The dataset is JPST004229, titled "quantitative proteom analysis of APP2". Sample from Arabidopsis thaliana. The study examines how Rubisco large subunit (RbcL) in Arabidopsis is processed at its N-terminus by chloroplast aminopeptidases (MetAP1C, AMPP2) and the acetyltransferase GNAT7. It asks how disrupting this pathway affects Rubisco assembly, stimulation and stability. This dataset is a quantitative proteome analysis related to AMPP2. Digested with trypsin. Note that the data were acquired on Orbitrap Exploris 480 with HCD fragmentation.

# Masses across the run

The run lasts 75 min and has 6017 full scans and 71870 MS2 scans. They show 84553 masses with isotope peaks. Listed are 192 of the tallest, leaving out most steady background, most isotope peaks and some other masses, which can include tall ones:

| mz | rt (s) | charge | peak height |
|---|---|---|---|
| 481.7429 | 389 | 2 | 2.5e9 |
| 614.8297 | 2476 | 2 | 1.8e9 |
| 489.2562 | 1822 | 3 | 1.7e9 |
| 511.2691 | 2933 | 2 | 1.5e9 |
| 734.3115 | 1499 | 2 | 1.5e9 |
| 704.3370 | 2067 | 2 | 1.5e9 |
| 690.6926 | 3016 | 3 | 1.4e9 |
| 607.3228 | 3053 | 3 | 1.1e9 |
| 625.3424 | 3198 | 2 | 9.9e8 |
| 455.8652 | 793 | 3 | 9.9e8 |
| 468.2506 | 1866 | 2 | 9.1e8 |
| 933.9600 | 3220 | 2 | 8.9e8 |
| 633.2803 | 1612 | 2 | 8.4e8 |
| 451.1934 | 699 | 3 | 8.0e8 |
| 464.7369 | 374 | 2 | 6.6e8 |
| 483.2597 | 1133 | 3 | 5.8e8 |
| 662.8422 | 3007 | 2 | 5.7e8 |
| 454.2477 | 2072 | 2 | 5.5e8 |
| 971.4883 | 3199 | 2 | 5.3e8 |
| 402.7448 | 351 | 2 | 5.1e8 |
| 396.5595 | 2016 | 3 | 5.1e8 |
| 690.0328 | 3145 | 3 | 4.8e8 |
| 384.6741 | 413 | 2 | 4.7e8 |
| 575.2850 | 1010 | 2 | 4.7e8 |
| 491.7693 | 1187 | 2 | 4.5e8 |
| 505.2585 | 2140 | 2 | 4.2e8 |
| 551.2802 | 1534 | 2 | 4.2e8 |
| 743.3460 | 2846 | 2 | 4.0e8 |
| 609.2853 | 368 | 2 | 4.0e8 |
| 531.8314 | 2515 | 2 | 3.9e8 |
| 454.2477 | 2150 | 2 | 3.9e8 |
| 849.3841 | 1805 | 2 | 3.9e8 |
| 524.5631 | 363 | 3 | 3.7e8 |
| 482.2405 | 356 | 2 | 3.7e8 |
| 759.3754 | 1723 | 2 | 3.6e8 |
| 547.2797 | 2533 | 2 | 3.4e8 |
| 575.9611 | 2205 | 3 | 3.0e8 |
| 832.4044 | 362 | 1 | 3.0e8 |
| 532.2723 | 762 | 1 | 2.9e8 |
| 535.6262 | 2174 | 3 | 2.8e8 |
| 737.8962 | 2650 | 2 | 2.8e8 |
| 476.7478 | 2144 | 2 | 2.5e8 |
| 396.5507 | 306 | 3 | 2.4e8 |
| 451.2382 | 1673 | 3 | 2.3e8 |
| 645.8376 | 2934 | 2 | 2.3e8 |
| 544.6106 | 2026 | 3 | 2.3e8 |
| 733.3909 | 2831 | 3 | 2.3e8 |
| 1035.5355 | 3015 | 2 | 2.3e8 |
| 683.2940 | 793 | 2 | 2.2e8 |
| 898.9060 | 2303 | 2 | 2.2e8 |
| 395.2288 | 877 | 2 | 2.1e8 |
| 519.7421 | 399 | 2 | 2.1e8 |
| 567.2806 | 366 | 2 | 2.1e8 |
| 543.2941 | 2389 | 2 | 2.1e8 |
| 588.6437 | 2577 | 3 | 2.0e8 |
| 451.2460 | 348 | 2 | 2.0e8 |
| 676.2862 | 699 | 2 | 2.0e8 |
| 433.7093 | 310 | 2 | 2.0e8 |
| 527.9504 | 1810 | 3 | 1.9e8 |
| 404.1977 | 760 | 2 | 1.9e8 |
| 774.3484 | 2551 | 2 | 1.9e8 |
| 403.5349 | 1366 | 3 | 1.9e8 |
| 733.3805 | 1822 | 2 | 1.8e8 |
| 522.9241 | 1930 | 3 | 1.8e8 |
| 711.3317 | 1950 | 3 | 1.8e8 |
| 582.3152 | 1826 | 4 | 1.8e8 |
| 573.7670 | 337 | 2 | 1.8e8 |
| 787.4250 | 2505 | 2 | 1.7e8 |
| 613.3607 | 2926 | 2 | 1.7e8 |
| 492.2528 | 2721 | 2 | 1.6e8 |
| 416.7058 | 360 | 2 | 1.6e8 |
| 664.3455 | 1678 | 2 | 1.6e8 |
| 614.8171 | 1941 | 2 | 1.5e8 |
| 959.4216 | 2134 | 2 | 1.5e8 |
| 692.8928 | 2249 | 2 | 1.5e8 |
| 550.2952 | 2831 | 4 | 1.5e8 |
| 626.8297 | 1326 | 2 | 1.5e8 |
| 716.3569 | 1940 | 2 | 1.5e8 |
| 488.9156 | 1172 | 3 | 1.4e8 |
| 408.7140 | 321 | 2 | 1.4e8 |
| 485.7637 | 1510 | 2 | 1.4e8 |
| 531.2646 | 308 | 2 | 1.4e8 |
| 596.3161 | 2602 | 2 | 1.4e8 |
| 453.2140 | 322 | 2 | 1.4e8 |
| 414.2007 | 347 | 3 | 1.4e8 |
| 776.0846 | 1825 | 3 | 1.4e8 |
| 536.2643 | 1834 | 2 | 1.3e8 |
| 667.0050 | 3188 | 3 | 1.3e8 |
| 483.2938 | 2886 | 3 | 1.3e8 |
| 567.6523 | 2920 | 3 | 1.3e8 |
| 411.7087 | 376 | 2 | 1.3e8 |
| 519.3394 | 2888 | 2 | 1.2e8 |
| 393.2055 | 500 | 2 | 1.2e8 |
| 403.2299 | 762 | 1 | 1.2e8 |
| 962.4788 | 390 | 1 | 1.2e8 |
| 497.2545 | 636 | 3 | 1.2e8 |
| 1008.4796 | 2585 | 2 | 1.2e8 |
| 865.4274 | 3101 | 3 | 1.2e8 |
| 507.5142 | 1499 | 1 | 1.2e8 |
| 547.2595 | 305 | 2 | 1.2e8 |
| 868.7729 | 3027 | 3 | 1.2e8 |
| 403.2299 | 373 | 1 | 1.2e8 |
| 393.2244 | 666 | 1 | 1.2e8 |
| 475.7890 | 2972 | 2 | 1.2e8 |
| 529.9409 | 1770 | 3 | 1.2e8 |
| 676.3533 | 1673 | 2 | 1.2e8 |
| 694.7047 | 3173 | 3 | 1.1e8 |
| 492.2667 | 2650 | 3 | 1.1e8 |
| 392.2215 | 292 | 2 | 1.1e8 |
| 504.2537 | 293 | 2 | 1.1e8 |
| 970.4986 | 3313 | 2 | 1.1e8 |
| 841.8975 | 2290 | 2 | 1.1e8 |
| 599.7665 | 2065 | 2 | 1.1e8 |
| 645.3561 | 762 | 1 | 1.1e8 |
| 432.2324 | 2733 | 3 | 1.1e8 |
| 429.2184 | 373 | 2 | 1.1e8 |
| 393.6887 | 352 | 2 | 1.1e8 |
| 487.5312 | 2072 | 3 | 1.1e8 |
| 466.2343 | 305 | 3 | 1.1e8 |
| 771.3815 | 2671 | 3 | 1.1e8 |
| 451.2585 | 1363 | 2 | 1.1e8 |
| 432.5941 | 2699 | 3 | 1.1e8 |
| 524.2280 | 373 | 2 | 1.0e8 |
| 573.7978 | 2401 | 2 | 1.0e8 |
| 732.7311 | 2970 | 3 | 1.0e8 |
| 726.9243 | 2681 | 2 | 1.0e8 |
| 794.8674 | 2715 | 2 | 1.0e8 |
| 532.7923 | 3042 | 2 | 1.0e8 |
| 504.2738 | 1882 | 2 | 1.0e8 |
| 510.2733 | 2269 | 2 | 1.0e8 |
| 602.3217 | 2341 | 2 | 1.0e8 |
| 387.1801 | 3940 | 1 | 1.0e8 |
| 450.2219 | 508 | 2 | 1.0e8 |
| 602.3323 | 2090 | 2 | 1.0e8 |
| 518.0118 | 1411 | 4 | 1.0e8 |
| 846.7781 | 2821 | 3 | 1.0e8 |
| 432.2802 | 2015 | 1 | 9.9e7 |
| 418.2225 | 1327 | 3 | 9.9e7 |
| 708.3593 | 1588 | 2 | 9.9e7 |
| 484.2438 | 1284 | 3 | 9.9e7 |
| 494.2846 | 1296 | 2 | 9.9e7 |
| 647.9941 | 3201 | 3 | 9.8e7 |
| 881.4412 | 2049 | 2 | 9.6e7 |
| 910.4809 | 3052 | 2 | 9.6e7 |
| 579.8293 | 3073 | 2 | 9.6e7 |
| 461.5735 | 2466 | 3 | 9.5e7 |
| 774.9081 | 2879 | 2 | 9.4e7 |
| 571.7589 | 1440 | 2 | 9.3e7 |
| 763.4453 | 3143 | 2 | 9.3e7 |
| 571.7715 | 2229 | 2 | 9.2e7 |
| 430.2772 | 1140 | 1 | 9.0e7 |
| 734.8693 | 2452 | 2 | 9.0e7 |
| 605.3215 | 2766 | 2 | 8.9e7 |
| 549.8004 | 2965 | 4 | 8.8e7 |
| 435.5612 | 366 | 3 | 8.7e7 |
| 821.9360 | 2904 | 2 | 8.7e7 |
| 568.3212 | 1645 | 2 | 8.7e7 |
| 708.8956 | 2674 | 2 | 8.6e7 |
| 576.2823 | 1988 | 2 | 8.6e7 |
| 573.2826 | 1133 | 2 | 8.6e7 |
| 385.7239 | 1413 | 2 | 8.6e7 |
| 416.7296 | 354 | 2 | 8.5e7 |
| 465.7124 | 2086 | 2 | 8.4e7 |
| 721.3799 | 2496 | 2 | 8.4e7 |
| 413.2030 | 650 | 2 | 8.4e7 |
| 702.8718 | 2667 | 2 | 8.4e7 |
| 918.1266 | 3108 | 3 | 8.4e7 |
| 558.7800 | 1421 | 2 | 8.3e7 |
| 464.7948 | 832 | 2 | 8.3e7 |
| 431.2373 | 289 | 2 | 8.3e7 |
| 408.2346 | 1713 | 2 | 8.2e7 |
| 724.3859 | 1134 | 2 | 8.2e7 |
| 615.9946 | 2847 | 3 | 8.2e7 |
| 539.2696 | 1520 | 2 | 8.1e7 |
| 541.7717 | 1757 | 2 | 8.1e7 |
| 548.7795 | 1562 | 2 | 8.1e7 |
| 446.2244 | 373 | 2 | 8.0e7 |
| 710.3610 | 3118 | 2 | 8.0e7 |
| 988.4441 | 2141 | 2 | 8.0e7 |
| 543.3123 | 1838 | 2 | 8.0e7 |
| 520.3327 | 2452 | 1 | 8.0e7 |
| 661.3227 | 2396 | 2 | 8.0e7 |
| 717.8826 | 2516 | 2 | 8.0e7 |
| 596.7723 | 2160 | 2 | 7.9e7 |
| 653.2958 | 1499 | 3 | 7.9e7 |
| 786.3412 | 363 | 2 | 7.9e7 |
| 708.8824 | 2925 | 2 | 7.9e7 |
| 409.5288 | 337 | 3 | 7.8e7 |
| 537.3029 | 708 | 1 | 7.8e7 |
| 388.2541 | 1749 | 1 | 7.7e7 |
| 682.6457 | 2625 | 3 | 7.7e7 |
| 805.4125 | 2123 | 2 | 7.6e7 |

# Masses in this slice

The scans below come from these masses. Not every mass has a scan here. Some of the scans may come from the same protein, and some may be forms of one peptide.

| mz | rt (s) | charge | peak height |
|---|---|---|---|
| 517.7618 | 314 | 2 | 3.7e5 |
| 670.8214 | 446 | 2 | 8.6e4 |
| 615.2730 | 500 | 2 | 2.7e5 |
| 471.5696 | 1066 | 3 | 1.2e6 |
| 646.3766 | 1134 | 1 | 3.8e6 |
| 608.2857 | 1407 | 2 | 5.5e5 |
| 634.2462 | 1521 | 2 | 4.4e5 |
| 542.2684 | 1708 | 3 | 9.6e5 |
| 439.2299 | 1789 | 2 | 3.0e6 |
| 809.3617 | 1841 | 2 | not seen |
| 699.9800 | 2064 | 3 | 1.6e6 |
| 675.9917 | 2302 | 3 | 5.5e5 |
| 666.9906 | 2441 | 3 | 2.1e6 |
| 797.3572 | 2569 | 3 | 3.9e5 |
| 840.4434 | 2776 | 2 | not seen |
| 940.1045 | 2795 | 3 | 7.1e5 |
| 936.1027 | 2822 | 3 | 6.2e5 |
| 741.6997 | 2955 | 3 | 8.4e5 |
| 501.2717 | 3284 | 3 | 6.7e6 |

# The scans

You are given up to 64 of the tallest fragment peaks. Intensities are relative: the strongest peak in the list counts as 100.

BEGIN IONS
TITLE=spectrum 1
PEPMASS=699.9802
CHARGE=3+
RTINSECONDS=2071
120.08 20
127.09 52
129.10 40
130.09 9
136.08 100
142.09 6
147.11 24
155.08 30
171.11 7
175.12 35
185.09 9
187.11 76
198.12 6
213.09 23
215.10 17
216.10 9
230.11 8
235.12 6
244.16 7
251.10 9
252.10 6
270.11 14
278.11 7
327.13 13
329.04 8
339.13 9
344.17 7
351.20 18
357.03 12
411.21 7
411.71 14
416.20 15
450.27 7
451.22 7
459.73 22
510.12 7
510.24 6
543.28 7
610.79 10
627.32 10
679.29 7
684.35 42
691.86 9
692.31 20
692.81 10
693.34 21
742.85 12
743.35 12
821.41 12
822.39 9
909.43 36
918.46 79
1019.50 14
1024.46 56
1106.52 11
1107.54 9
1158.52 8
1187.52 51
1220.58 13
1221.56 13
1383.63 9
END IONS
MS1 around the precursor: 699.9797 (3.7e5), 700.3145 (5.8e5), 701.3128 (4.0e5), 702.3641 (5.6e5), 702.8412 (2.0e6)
Ions assigned: y1 175.12; y5 627.32; y6 684.35; y7 821.41; y7^2+ 411.21; y8 918.46; y8^2+ 459.73; y9 1019.50; y11 1220.58; y11^2+ 610.79; y12 1383.63; y13^2+ 742.85; b2 155.08; b3 270.11; y8-17^2+ 451.22; b3-18 252.10; a2 127.09; internal PD-28 185.09; internal PD 213.09; internal NT 216.10; internal PH 235.12; internal YN 278.11; internal PDN 327.13; immonium F 120.08; immonium Y 136.08; y13^2+ isotope 743.35
Best candidate: GPDNTETYNSTPHGTGFFR
Probability correct: 99%
Alternative assignments: none
From: Beta-amylase 2, chloroplastic (BAM2, O65258)

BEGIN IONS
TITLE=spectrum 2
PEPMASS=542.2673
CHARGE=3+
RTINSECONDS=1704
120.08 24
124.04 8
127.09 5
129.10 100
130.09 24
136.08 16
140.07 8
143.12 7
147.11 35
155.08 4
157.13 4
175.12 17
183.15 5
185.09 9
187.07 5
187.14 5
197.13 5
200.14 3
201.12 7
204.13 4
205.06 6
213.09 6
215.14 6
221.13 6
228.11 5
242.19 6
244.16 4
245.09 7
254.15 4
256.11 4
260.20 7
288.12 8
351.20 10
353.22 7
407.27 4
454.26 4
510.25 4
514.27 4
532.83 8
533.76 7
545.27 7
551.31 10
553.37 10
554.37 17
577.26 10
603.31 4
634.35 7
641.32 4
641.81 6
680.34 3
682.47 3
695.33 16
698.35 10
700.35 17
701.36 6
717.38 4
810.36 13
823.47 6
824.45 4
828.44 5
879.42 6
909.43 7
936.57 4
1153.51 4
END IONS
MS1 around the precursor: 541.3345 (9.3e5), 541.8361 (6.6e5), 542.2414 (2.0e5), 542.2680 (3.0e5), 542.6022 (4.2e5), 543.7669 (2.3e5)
Ions assigned: y1 147.11; y3 351.20; y7 695.33; y8 810.36; y9 909.43; y11 1153.51; y11^2+ 577.26; y1-18 129.10; y1-17 130.09; y11-64^2+ 545.27; b2-18 213.09; b4-18 454.26; b5-18 551.31; b6-18 698.35; internal GTE 288.12; immonium F 120.08
Best candidate: ETIKPM[Oxidation]VDGGTEGFK
Probability correct: 99%
Alternative assignments: none
From: NEDD8-activating enzyme E1 catalytic subunit (ECR1, O65041)

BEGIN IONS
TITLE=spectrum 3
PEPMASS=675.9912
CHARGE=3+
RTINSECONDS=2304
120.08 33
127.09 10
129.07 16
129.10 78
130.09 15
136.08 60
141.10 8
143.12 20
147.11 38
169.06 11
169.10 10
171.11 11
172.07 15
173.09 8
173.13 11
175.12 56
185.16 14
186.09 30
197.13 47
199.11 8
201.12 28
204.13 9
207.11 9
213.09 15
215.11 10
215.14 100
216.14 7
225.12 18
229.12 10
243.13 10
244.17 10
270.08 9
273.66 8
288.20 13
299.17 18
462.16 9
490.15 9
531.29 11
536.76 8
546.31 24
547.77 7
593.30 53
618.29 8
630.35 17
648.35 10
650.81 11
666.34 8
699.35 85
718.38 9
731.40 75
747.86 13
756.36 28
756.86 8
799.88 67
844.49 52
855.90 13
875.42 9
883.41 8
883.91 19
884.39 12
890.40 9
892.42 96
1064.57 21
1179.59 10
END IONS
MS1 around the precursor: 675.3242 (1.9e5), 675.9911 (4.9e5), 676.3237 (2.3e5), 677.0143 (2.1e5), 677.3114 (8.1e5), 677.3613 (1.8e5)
Ions assigned: y1 175.12; y5 546.31; y5^2+ 273.66; y9^2+ 536.76; y10^2+ 593.30; y11^2+ 650.81; y12^2+ 699.35; y13^2+ 756.36; y14^2+ 799.88; y16^2+ 892.42; b2 243.13; y13-17^2+ 747.86; y16-18^2+ 883.41; y16-17^2+ 883.91; b2-18 225.12; a2 215.14; internal AG 129.07; internal IG-28 143.12; internal IG 171.11; internal GQ 186.09; internal DI-28 201.12; internal PD 213.09; internal DI 229.12; internal IGQ 299.17; immonium F 120.08; immonium Y 136.08
Best candidate: EIGQSNPDIYFTDSAGRR
Probability correct: 99%
Alternative assignments: none
From: Beta-amylase 2, chloroplastic (BAM2, O65258)

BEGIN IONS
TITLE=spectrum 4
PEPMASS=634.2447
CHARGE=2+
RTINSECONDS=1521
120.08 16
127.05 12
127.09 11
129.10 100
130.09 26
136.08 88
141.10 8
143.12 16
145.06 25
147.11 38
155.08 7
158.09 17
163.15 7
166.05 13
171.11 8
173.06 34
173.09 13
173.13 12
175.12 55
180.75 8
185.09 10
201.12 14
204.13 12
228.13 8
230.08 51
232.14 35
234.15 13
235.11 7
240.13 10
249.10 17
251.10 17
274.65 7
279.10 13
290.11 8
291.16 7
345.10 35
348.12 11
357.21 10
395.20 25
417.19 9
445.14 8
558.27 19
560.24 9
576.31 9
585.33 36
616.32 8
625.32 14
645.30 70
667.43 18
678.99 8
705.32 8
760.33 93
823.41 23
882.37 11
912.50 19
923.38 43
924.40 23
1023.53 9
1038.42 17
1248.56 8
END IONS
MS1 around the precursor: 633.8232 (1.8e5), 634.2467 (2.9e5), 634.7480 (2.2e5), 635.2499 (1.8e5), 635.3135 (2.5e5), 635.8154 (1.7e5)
Ions assigned: y1 175.12; y2 232.14; y3 395.20; y4 558.27; y5 645.30; y6 760.33; y7 923.38; y8 1038.42; b2 173.06; b3 230.08; b4 345.10; y1-17 158.09; a2 145.06; internal SY 251.10; internal DY 279.10; immonium Y 136.08
Best candidate: DGGDYDSYYGR
Probability correct: 99%
Alternative assignments: none
From: Beta-amylase 2, chloroplastic (BAM2, O65258)

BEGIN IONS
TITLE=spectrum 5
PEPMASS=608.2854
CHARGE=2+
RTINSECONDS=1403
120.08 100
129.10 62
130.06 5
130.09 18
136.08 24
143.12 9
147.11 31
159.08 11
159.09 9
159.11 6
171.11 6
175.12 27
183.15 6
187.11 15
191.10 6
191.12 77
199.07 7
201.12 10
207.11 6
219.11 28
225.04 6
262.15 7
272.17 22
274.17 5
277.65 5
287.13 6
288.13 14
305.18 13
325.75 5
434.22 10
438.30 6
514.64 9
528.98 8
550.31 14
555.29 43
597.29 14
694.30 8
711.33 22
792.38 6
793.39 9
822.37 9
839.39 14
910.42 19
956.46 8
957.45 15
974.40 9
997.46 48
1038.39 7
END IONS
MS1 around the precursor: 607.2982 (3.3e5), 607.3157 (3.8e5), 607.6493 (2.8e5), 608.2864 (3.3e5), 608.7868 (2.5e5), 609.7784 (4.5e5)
Ions assigned: y1 147.11; y3 305.18; y4 434.22; y5 597.29; y6 711.33; y7 839.39; y8 910.42; y9 997.46; b2 219.11; y1-18 129.10; y1-17 130.09; y2-17 201.12; y6-17 694.30; y7-17 822.37; b3-18 288.13; a2 191.12; internal SA 159.08; internal SAQ 287.13; immonium F 120.08; immonium Y 136.08
Best candidate: AFSAQNYESAK
Probability correct: 99%
Alternative assignments: none
From: Protein NCA1 (NCA1, Q9M2V1)

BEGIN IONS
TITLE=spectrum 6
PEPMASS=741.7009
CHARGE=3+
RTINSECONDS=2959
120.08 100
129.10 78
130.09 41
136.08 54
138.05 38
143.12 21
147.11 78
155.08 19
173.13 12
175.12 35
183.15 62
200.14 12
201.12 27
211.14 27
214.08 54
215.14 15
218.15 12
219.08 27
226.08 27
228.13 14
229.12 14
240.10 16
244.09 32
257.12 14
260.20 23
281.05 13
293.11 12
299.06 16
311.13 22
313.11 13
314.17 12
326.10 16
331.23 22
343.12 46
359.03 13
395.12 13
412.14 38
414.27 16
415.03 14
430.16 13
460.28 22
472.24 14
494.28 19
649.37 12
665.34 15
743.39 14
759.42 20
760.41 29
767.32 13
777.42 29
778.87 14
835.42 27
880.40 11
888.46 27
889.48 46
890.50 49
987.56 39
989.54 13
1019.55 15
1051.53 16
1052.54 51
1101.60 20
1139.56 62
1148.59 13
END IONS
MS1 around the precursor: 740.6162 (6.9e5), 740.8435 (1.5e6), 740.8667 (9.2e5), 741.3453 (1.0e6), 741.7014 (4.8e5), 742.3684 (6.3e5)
Ions assigned: y1 147.11; y5 649.37; y6 777.42; y7 890.50; y8 987.56; y8^2+ 494.28; y9 1101.60; b2 219.08; y1-18 129.10; y1-17 130.09; b2-64 155.08; immonium F 120.08
Best candidate: AM[Oxidation]ASLFNDQQNPIQQFQVK
Probability correct: 90%
Alternative assignments: none
From: Chloroplastic import inner membrane translocase subunit HP30-1 (HP30-1, Q9SCK3)

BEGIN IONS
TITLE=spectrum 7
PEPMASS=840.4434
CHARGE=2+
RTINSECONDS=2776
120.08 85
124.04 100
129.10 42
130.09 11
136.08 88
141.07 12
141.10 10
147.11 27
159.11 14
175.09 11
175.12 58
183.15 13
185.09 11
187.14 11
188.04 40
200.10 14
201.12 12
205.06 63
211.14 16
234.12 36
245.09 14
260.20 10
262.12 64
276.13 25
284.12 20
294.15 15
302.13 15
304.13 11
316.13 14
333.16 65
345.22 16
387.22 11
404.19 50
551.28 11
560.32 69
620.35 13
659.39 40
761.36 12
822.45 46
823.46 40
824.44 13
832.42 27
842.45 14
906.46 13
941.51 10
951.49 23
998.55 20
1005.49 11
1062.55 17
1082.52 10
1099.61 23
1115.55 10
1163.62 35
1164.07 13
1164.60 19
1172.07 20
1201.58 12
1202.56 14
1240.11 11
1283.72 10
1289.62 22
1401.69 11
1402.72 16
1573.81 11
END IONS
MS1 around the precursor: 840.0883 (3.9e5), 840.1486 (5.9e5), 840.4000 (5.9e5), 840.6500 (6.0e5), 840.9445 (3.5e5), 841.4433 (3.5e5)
Ions assigned: y1 147.11; y2 294.15; y5 551.28; y9 906.46; y11 1062.55; y12 1163.62; b2 262.12; b3 333.16; b4 404.19; y1-18 129.10; y1-17 130.09; y2-18 276.13; y12-64 1099.61; y14-64 1283.72; b2-17 245.09; b3-17 316.13; a2 234.12; immonium F 120.08
Best candidate: NFAAITGVNAGIASVM[Oxidation]K
Probability correct: 99%
Alternative assignments: none
From: Chloroplastic import inner membrane translocase subunit HP30-1 (HP30-1, Q9SCK3)
Probable co-eluting peptide: GM[Oxidation]VDSVFQAPM[Oxidation]GTGTHHAVLSSYEYVSQGLR, 4+, precursor 839.90. Ions: y1 175.12; b2 205.06; b3 304.13; y3 345.22; y5 560.32; y7 822.45; y8 951.49; y10 1201.58; y12 1401.69

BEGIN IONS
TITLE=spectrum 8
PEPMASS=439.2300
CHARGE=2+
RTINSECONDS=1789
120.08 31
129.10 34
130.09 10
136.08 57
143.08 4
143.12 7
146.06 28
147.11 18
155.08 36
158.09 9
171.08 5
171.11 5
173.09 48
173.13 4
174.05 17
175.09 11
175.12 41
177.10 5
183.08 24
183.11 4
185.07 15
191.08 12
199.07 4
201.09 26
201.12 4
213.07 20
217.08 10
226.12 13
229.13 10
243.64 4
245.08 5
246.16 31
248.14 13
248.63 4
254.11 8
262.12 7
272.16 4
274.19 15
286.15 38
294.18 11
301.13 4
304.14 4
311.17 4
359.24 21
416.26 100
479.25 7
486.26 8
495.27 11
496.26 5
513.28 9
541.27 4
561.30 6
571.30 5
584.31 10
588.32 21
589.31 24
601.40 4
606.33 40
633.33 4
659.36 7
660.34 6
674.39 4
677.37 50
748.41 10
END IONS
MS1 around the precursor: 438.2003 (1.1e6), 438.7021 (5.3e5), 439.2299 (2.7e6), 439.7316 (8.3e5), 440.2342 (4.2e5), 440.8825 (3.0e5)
Ions assigned: y1 175.12; y2 246.16; y3 359.24; y4 416.26; y6 677.37; y7 748.41; b2 201.09; y1-17 158.09; y2-17 229.13; y5-17 513.28; y6-17 660.34; b2-18 183.08; a2 173.09; internal GI-28 143.12; internal GI 171.11; internal FN 262.12; immonium F 120.08
Best candidate: EAFNGIAR
Probability correct: 99%
Alternative assignments: none
From: Heme A synthase COX15 (COX15, Q9FKT8)

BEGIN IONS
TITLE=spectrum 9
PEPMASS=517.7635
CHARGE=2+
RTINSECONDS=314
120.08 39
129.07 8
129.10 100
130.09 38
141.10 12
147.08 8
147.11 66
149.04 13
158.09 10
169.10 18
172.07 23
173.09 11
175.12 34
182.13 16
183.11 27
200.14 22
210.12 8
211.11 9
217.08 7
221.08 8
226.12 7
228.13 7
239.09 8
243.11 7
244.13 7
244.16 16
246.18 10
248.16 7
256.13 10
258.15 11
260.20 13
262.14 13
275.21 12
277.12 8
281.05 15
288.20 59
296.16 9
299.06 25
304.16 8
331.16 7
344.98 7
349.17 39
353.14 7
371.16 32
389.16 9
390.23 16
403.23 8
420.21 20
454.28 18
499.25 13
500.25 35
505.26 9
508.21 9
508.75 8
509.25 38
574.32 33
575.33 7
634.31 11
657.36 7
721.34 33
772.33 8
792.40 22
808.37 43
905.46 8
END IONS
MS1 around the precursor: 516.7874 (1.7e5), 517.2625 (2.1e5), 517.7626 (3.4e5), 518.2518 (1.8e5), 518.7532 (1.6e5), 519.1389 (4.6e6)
Ions assigned: y1 147.11; y2 275.21; y3 390.23; y5 574.32; y6 721.34; y8 905.46; y1-18 129.10; y1-17 130.09; y6-64 657.36; b3-18 296.16; a2 173.09; precursor-18^2+ 508.75; precursor-17^2+ 509.25; internal SDK 331.16
Best candidate: EAIM[Oxidation]PSDKK
Probability correct: 99%
Alternative assignments: none
From: Protein MANNAN SYNTHESIS-RELATED 2 (MSR2, Q0WPA5)

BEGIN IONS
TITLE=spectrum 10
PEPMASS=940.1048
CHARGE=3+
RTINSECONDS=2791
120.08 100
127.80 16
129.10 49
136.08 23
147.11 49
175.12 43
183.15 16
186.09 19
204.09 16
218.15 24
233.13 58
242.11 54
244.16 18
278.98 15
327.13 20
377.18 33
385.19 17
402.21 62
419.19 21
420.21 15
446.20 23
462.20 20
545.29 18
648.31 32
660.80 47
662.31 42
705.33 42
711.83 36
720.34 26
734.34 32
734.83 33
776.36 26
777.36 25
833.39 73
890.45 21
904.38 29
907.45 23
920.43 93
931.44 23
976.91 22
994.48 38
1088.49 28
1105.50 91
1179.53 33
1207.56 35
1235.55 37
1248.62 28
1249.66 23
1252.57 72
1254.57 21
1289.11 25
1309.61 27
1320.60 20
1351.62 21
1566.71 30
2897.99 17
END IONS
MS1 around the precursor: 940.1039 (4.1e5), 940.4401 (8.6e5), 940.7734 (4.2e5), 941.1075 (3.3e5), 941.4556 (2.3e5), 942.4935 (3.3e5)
Ions assigned: y1 147.11; y2 218.15; y5 648.31; y6 705.33; y7 776.36; y8 833.39; y9 920.43; y11 1105.50; y12 1252.57; y13 1351.62; y22^2+ 1207.56; y23^2+ 1289.11; b3 242.11; b5 462.20; b9 994.48; b12 1320.60; b12^2+ 660.80; b13^2+ 734.34; b14 1566.71; y1-18 129.10; y3-18 402.21; y11-17 1088.49; y12-17 1235.55; internal GQ 186.09; internal PDN 327.13; internal QTF 377.18; internal PYGQ 446.20; internal PDNFVF 720.34; immonium F 120.08; immonium Y 136.08; b13^2+ isotope 734.83
Best candidate: SGPYGQTFRPDNFVFGQSGAGNNW[Oxidation]AK
Probability correct: 75%
Alternative assignments: none
From: Tubulin beta-3 chain (TUBB3, Q9ASR0), if the peptide is right

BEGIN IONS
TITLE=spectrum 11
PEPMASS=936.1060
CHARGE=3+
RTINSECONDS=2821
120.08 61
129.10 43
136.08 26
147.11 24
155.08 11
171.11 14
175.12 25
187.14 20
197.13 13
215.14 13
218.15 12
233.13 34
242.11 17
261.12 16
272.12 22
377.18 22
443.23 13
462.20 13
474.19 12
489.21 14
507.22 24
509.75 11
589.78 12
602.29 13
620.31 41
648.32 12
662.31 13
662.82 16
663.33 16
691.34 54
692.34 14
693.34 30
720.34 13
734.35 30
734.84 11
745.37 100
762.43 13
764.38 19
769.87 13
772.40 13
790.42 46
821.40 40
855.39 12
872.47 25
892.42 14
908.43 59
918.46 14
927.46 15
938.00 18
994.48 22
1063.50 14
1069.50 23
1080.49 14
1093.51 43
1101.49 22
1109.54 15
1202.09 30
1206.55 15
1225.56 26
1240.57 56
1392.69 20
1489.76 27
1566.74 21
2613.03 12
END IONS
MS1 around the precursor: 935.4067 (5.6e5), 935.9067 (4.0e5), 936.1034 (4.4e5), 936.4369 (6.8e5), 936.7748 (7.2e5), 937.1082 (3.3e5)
Ions assigned: y1 147.11; y2 218.15; y6 693.34; y8 821.40; y9 908.43; y11 1093.51; y12 1240.57; b3 242.11; b5 462.20; b9 994.48; b11 1206.55; b14 1566.74; y1-18 129.10; y10-18^2+ 509.75; y14-18^2+ 734.84; internal QTF 377.18; internal PDNFVF 720.34; immonium F 120.08; immonium Y 136.08
Best candidate: SGPYGQTFRPDNFVFGQSGAGNNW[Trp->Kynurenin]AK
Probability correct: 35%
Alternative assignments: none
From: Tubulin beta-3 chain (TUBB3, Q9ASR0), if the peptide is right

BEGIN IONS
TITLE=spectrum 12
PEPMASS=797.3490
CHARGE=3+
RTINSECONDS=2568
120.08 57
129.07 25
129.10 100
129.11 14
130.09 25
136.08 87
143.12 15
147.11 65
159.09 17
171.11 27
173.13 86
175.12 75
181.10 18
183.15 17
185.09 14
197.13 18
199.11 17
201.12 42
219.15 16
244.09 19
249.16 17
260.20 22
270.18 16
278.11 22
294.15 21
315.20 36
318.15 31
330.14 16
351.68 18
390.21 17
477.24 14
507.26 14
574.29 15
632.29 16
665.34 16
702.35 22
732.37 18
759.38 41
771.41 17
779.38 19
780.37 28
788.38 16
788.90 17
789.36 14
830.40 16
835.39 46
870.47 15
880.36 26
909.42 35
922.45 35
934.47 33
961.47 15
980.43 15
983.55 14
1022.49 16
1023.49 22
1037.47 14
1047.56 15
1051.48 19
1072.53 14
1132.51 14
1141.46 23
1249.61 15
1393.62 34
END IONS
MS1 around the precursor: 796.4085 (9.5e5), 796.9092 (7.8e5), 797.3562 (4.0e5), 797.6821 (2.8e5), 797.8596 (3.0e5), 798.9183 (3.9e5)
Ions assigned: y1 175.12; y3 390.21; y4 477.24; y6 702.35; y6^2+ 351.68; y7 759.38; y8 922.45; y9 1051.48; y11 1249.61; b7 880.36; b9 1141.46; y5-18^2+ 294.15; internal YGP 318.15; immonium F 120.08; immonium R 129.11; immonium Y 136.08
Best candidate: YDSHYDVFNPTEYGPQSSQR
Probability correct: 90%
Alternative assignments: none
From: Probable prolyl 4-hydroxylase 9 (P4H9, Q8VZJ7)

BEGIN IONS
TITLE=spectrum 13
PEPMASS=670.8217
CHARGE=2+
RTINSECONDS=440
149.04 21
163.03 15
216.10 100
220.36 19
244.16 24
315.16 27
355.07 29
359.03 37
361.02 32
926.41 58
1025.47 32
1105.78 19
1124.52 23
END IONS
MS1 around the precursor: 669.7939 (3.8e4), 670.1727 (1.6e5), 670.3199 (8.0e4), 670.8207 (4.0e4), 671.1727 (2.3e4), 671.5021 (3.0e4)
Ions assigned: y10 926.41; y11 1025.47; y12 1124.52; b2 216.10; b3 315.16
Best candidate: SQVVGTDSSSTGSK with an M+1 precursor
Probability correct: 60%
Alternative assignments: none
From: RING-type E3 ubiquitin transferase (AT9943_LOCUS14288, A0A7G2EW26), if the peptide is right

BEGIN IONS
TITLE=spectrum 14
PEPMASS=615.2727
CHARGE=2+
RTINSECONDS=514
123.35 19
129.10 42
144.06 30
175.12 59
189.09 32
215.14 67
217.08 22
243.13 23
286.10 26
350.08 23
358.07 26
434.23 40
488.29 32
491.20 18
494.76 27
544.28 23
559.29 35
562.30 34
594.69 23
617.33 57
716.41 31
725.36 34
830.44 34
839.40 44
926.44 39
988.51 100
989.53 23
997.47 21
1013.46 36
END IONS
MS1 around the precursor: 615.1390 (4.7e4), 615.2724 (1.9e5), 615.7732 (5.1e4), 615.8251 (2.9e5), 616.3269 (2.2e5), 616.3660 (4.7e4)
Ions assigned: y1 175.12; y4 434.23; y5 562.30; y6 725.36; y7 839.40; y8 926.44; y9 1013.46; b2 217.08; y5-18 544.28; b3-18 286.10; a2 189.09
Best candidate: DTSSNYQSATR
Probability correct: 99%
Alternative assignments: none
From: hypothetical protein (AT9943_LOCUS6357, A0A7G2E8E7)

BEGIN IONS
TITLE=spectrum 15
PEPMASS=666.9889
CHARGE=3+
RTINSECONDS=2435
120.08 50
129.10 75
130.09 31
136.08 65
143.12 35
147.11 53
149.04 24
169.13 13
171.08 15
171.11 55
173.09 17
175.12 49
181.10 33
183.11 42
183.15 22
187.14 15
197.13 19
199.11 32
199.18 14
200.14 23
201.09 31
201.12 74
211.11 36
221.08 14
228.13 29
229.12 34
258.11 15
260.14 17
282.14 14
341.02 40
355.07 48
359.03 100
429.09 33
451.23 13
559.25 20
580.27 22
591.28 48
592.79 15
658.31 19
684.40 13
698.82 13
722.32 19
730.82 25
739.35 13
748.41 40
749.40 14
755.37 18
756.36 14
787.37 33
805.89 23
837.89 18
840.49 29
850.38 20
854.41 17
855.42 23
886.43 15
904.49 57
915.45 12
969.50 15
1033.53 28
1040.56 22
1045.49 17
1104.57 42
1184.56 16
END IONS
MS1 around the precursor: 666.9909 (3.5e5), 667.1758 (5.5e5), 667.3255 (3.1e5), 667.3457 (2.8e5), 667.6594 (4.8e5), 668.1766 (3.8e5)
Ions assigned: y1 175.12; y3 451.23; y4 580.27; y6 855.42; y9 1184.56; y9^2+ 592.79; y11^2+ 730.82; y12^2+ 787.37; y13^2+ 837.89; y14^2+ 886.43; y14^3+ 591.28; b2 228.13; y11-64^2+ 698.82; y11-17^2+ 722.32; y12-64^2+ 755.37; y13-64^2+ 805.89; y14-64^2+ 854.41; b2-17 211.11; a2 200.14; immonium F 120.08
Best candidate: LNPTLM[Oxidation]ESQNFKEFER
Probability correct: 99%
Alternative assignments: none
From: Beta-amylase 2, chloroplastic (BAM2, O65258)

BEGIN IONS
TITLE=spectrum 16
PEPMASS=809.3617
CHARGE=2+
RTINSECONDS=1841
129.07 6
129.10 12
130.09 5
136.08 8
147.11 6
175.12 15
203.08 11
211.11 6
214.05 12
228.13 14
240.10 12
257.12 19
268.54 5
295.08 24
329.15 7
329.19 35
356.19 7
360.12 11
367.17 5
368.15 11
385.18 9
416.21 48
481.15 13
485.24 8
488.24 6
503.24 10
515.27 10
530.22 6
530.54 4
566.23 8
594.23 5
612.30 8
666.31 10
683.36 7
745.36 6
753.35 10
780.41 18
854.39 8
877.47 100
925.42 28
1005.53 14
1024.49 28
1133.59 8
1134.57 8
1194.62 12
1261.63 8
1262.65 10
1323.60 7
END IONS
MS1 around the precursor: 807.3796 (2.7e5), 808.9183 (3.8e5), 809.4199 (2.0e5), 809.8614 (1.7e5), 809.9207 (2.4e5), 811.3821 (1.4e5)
Ions assigned: y1 147.11; y4 416.21; y5 503.24; y6 666.31; y7 753.35; y8 854.39; y9 925.42; y10 1024.49; y12 1194.62; b2 295.08; b4 481.15; b5 594.23; y1-18 129.10; y1-17 130.09; y5-18 485.24; a5 566.23; immonium Y 136.08
Best candidate: M[Oxidation]M[Oxidation]EGIVATSYSPGDK
Probability correct: 99%
Alternative assignments: none
From: Putative H/ACA ribonucleoprotein complex subunit 1-like protein 1 (At3g03920, Q8VZT0)

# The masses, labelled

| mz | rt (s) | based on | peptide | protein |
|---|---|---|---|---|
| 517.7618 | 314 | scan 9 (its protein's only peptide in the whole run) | EAIM[Oxidation]PSDKK | MSR2 (rests on one peptide) |
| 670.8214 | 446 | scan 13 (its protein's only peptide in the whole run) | SQVVGTDSSSTGSK with an M+1 precursor (uncertain) | RING-type E3 ubiquitin transferase (A0A7G2EW26), if the peptide is right (rests on one peptide) |
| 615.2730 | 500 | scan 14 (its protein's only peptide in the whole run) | DTSSNYQSATR | hypothetical protein (A0A7G2E8E7) (rests on one peptide) |
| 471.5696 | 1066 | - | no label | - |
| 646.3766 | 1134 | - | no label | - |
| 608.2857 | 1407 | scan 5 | AFSAQNYESAK | NCA1 |
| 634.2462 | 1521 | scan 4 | DGGDYDSYYGR | BAM2 |
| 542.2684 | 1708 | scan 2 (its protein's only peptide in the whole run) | ETIKPM[Oxidation]VDGGTEGFK | ECR1 (rests on one peptide) |
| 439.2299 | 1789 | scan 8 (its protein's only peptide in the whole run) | EAFNGIAR | COX15 (rests on one peptide) |
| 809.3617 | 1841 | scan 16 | M[Oxidation]M[Oxidation]EGIVATSYSPGDK | At3g03920 |
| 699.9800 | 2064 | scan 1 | GPDNTETYNSTPHGTGFFR | BAM2 |
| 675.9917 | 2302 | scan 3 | EIGQSNPDIYFTDSAGRR | BAM2 |
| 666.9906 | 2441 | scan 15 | LNPTLM[Oxidation]ESQNFKEFER | BAM2 |
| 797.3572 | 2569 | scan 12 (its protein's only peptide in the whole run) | YDSHYDVFNPTEYGPQSSQR | P4H9 (rests on one peptide) |
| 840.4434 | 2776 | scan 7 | NFAAITGVNAGIASVM[Oxidation]K | HP30-1 |
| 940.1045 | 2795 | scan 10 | SGPYGQTFRPDNFVFGQSGAGNNW[Oxidation]AK (uncertain) | TUBB3, if the peptide is right |
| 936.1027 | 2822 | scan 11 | SGPYGQTFRPDNFVFGQSGAGNNW[Trp->Kynurenin]AK (only a guess) | TUBB3, if the peptide is right |
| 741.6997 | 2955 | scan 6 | AM[Oxidation]ASLFNDQQNPIQQFQVK | HP30-1 |
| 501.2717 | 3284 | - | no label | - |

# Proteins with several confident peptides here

- Scans 1, 3, 4 and 15: 4 peptides of Beta-amylase 2, chloroplastic (BAM2, O65258). These scans cover residues 196-213, 315-344 and 502-517 of its 542 residues.
- Scans 6 and 7: 2 peptides of Chloroplastic import inner membrane translocase subunit HP30-1 (HP30-1, Q9SCK3). These scans cover residues 20-38 and 113-129 of its 261 residues.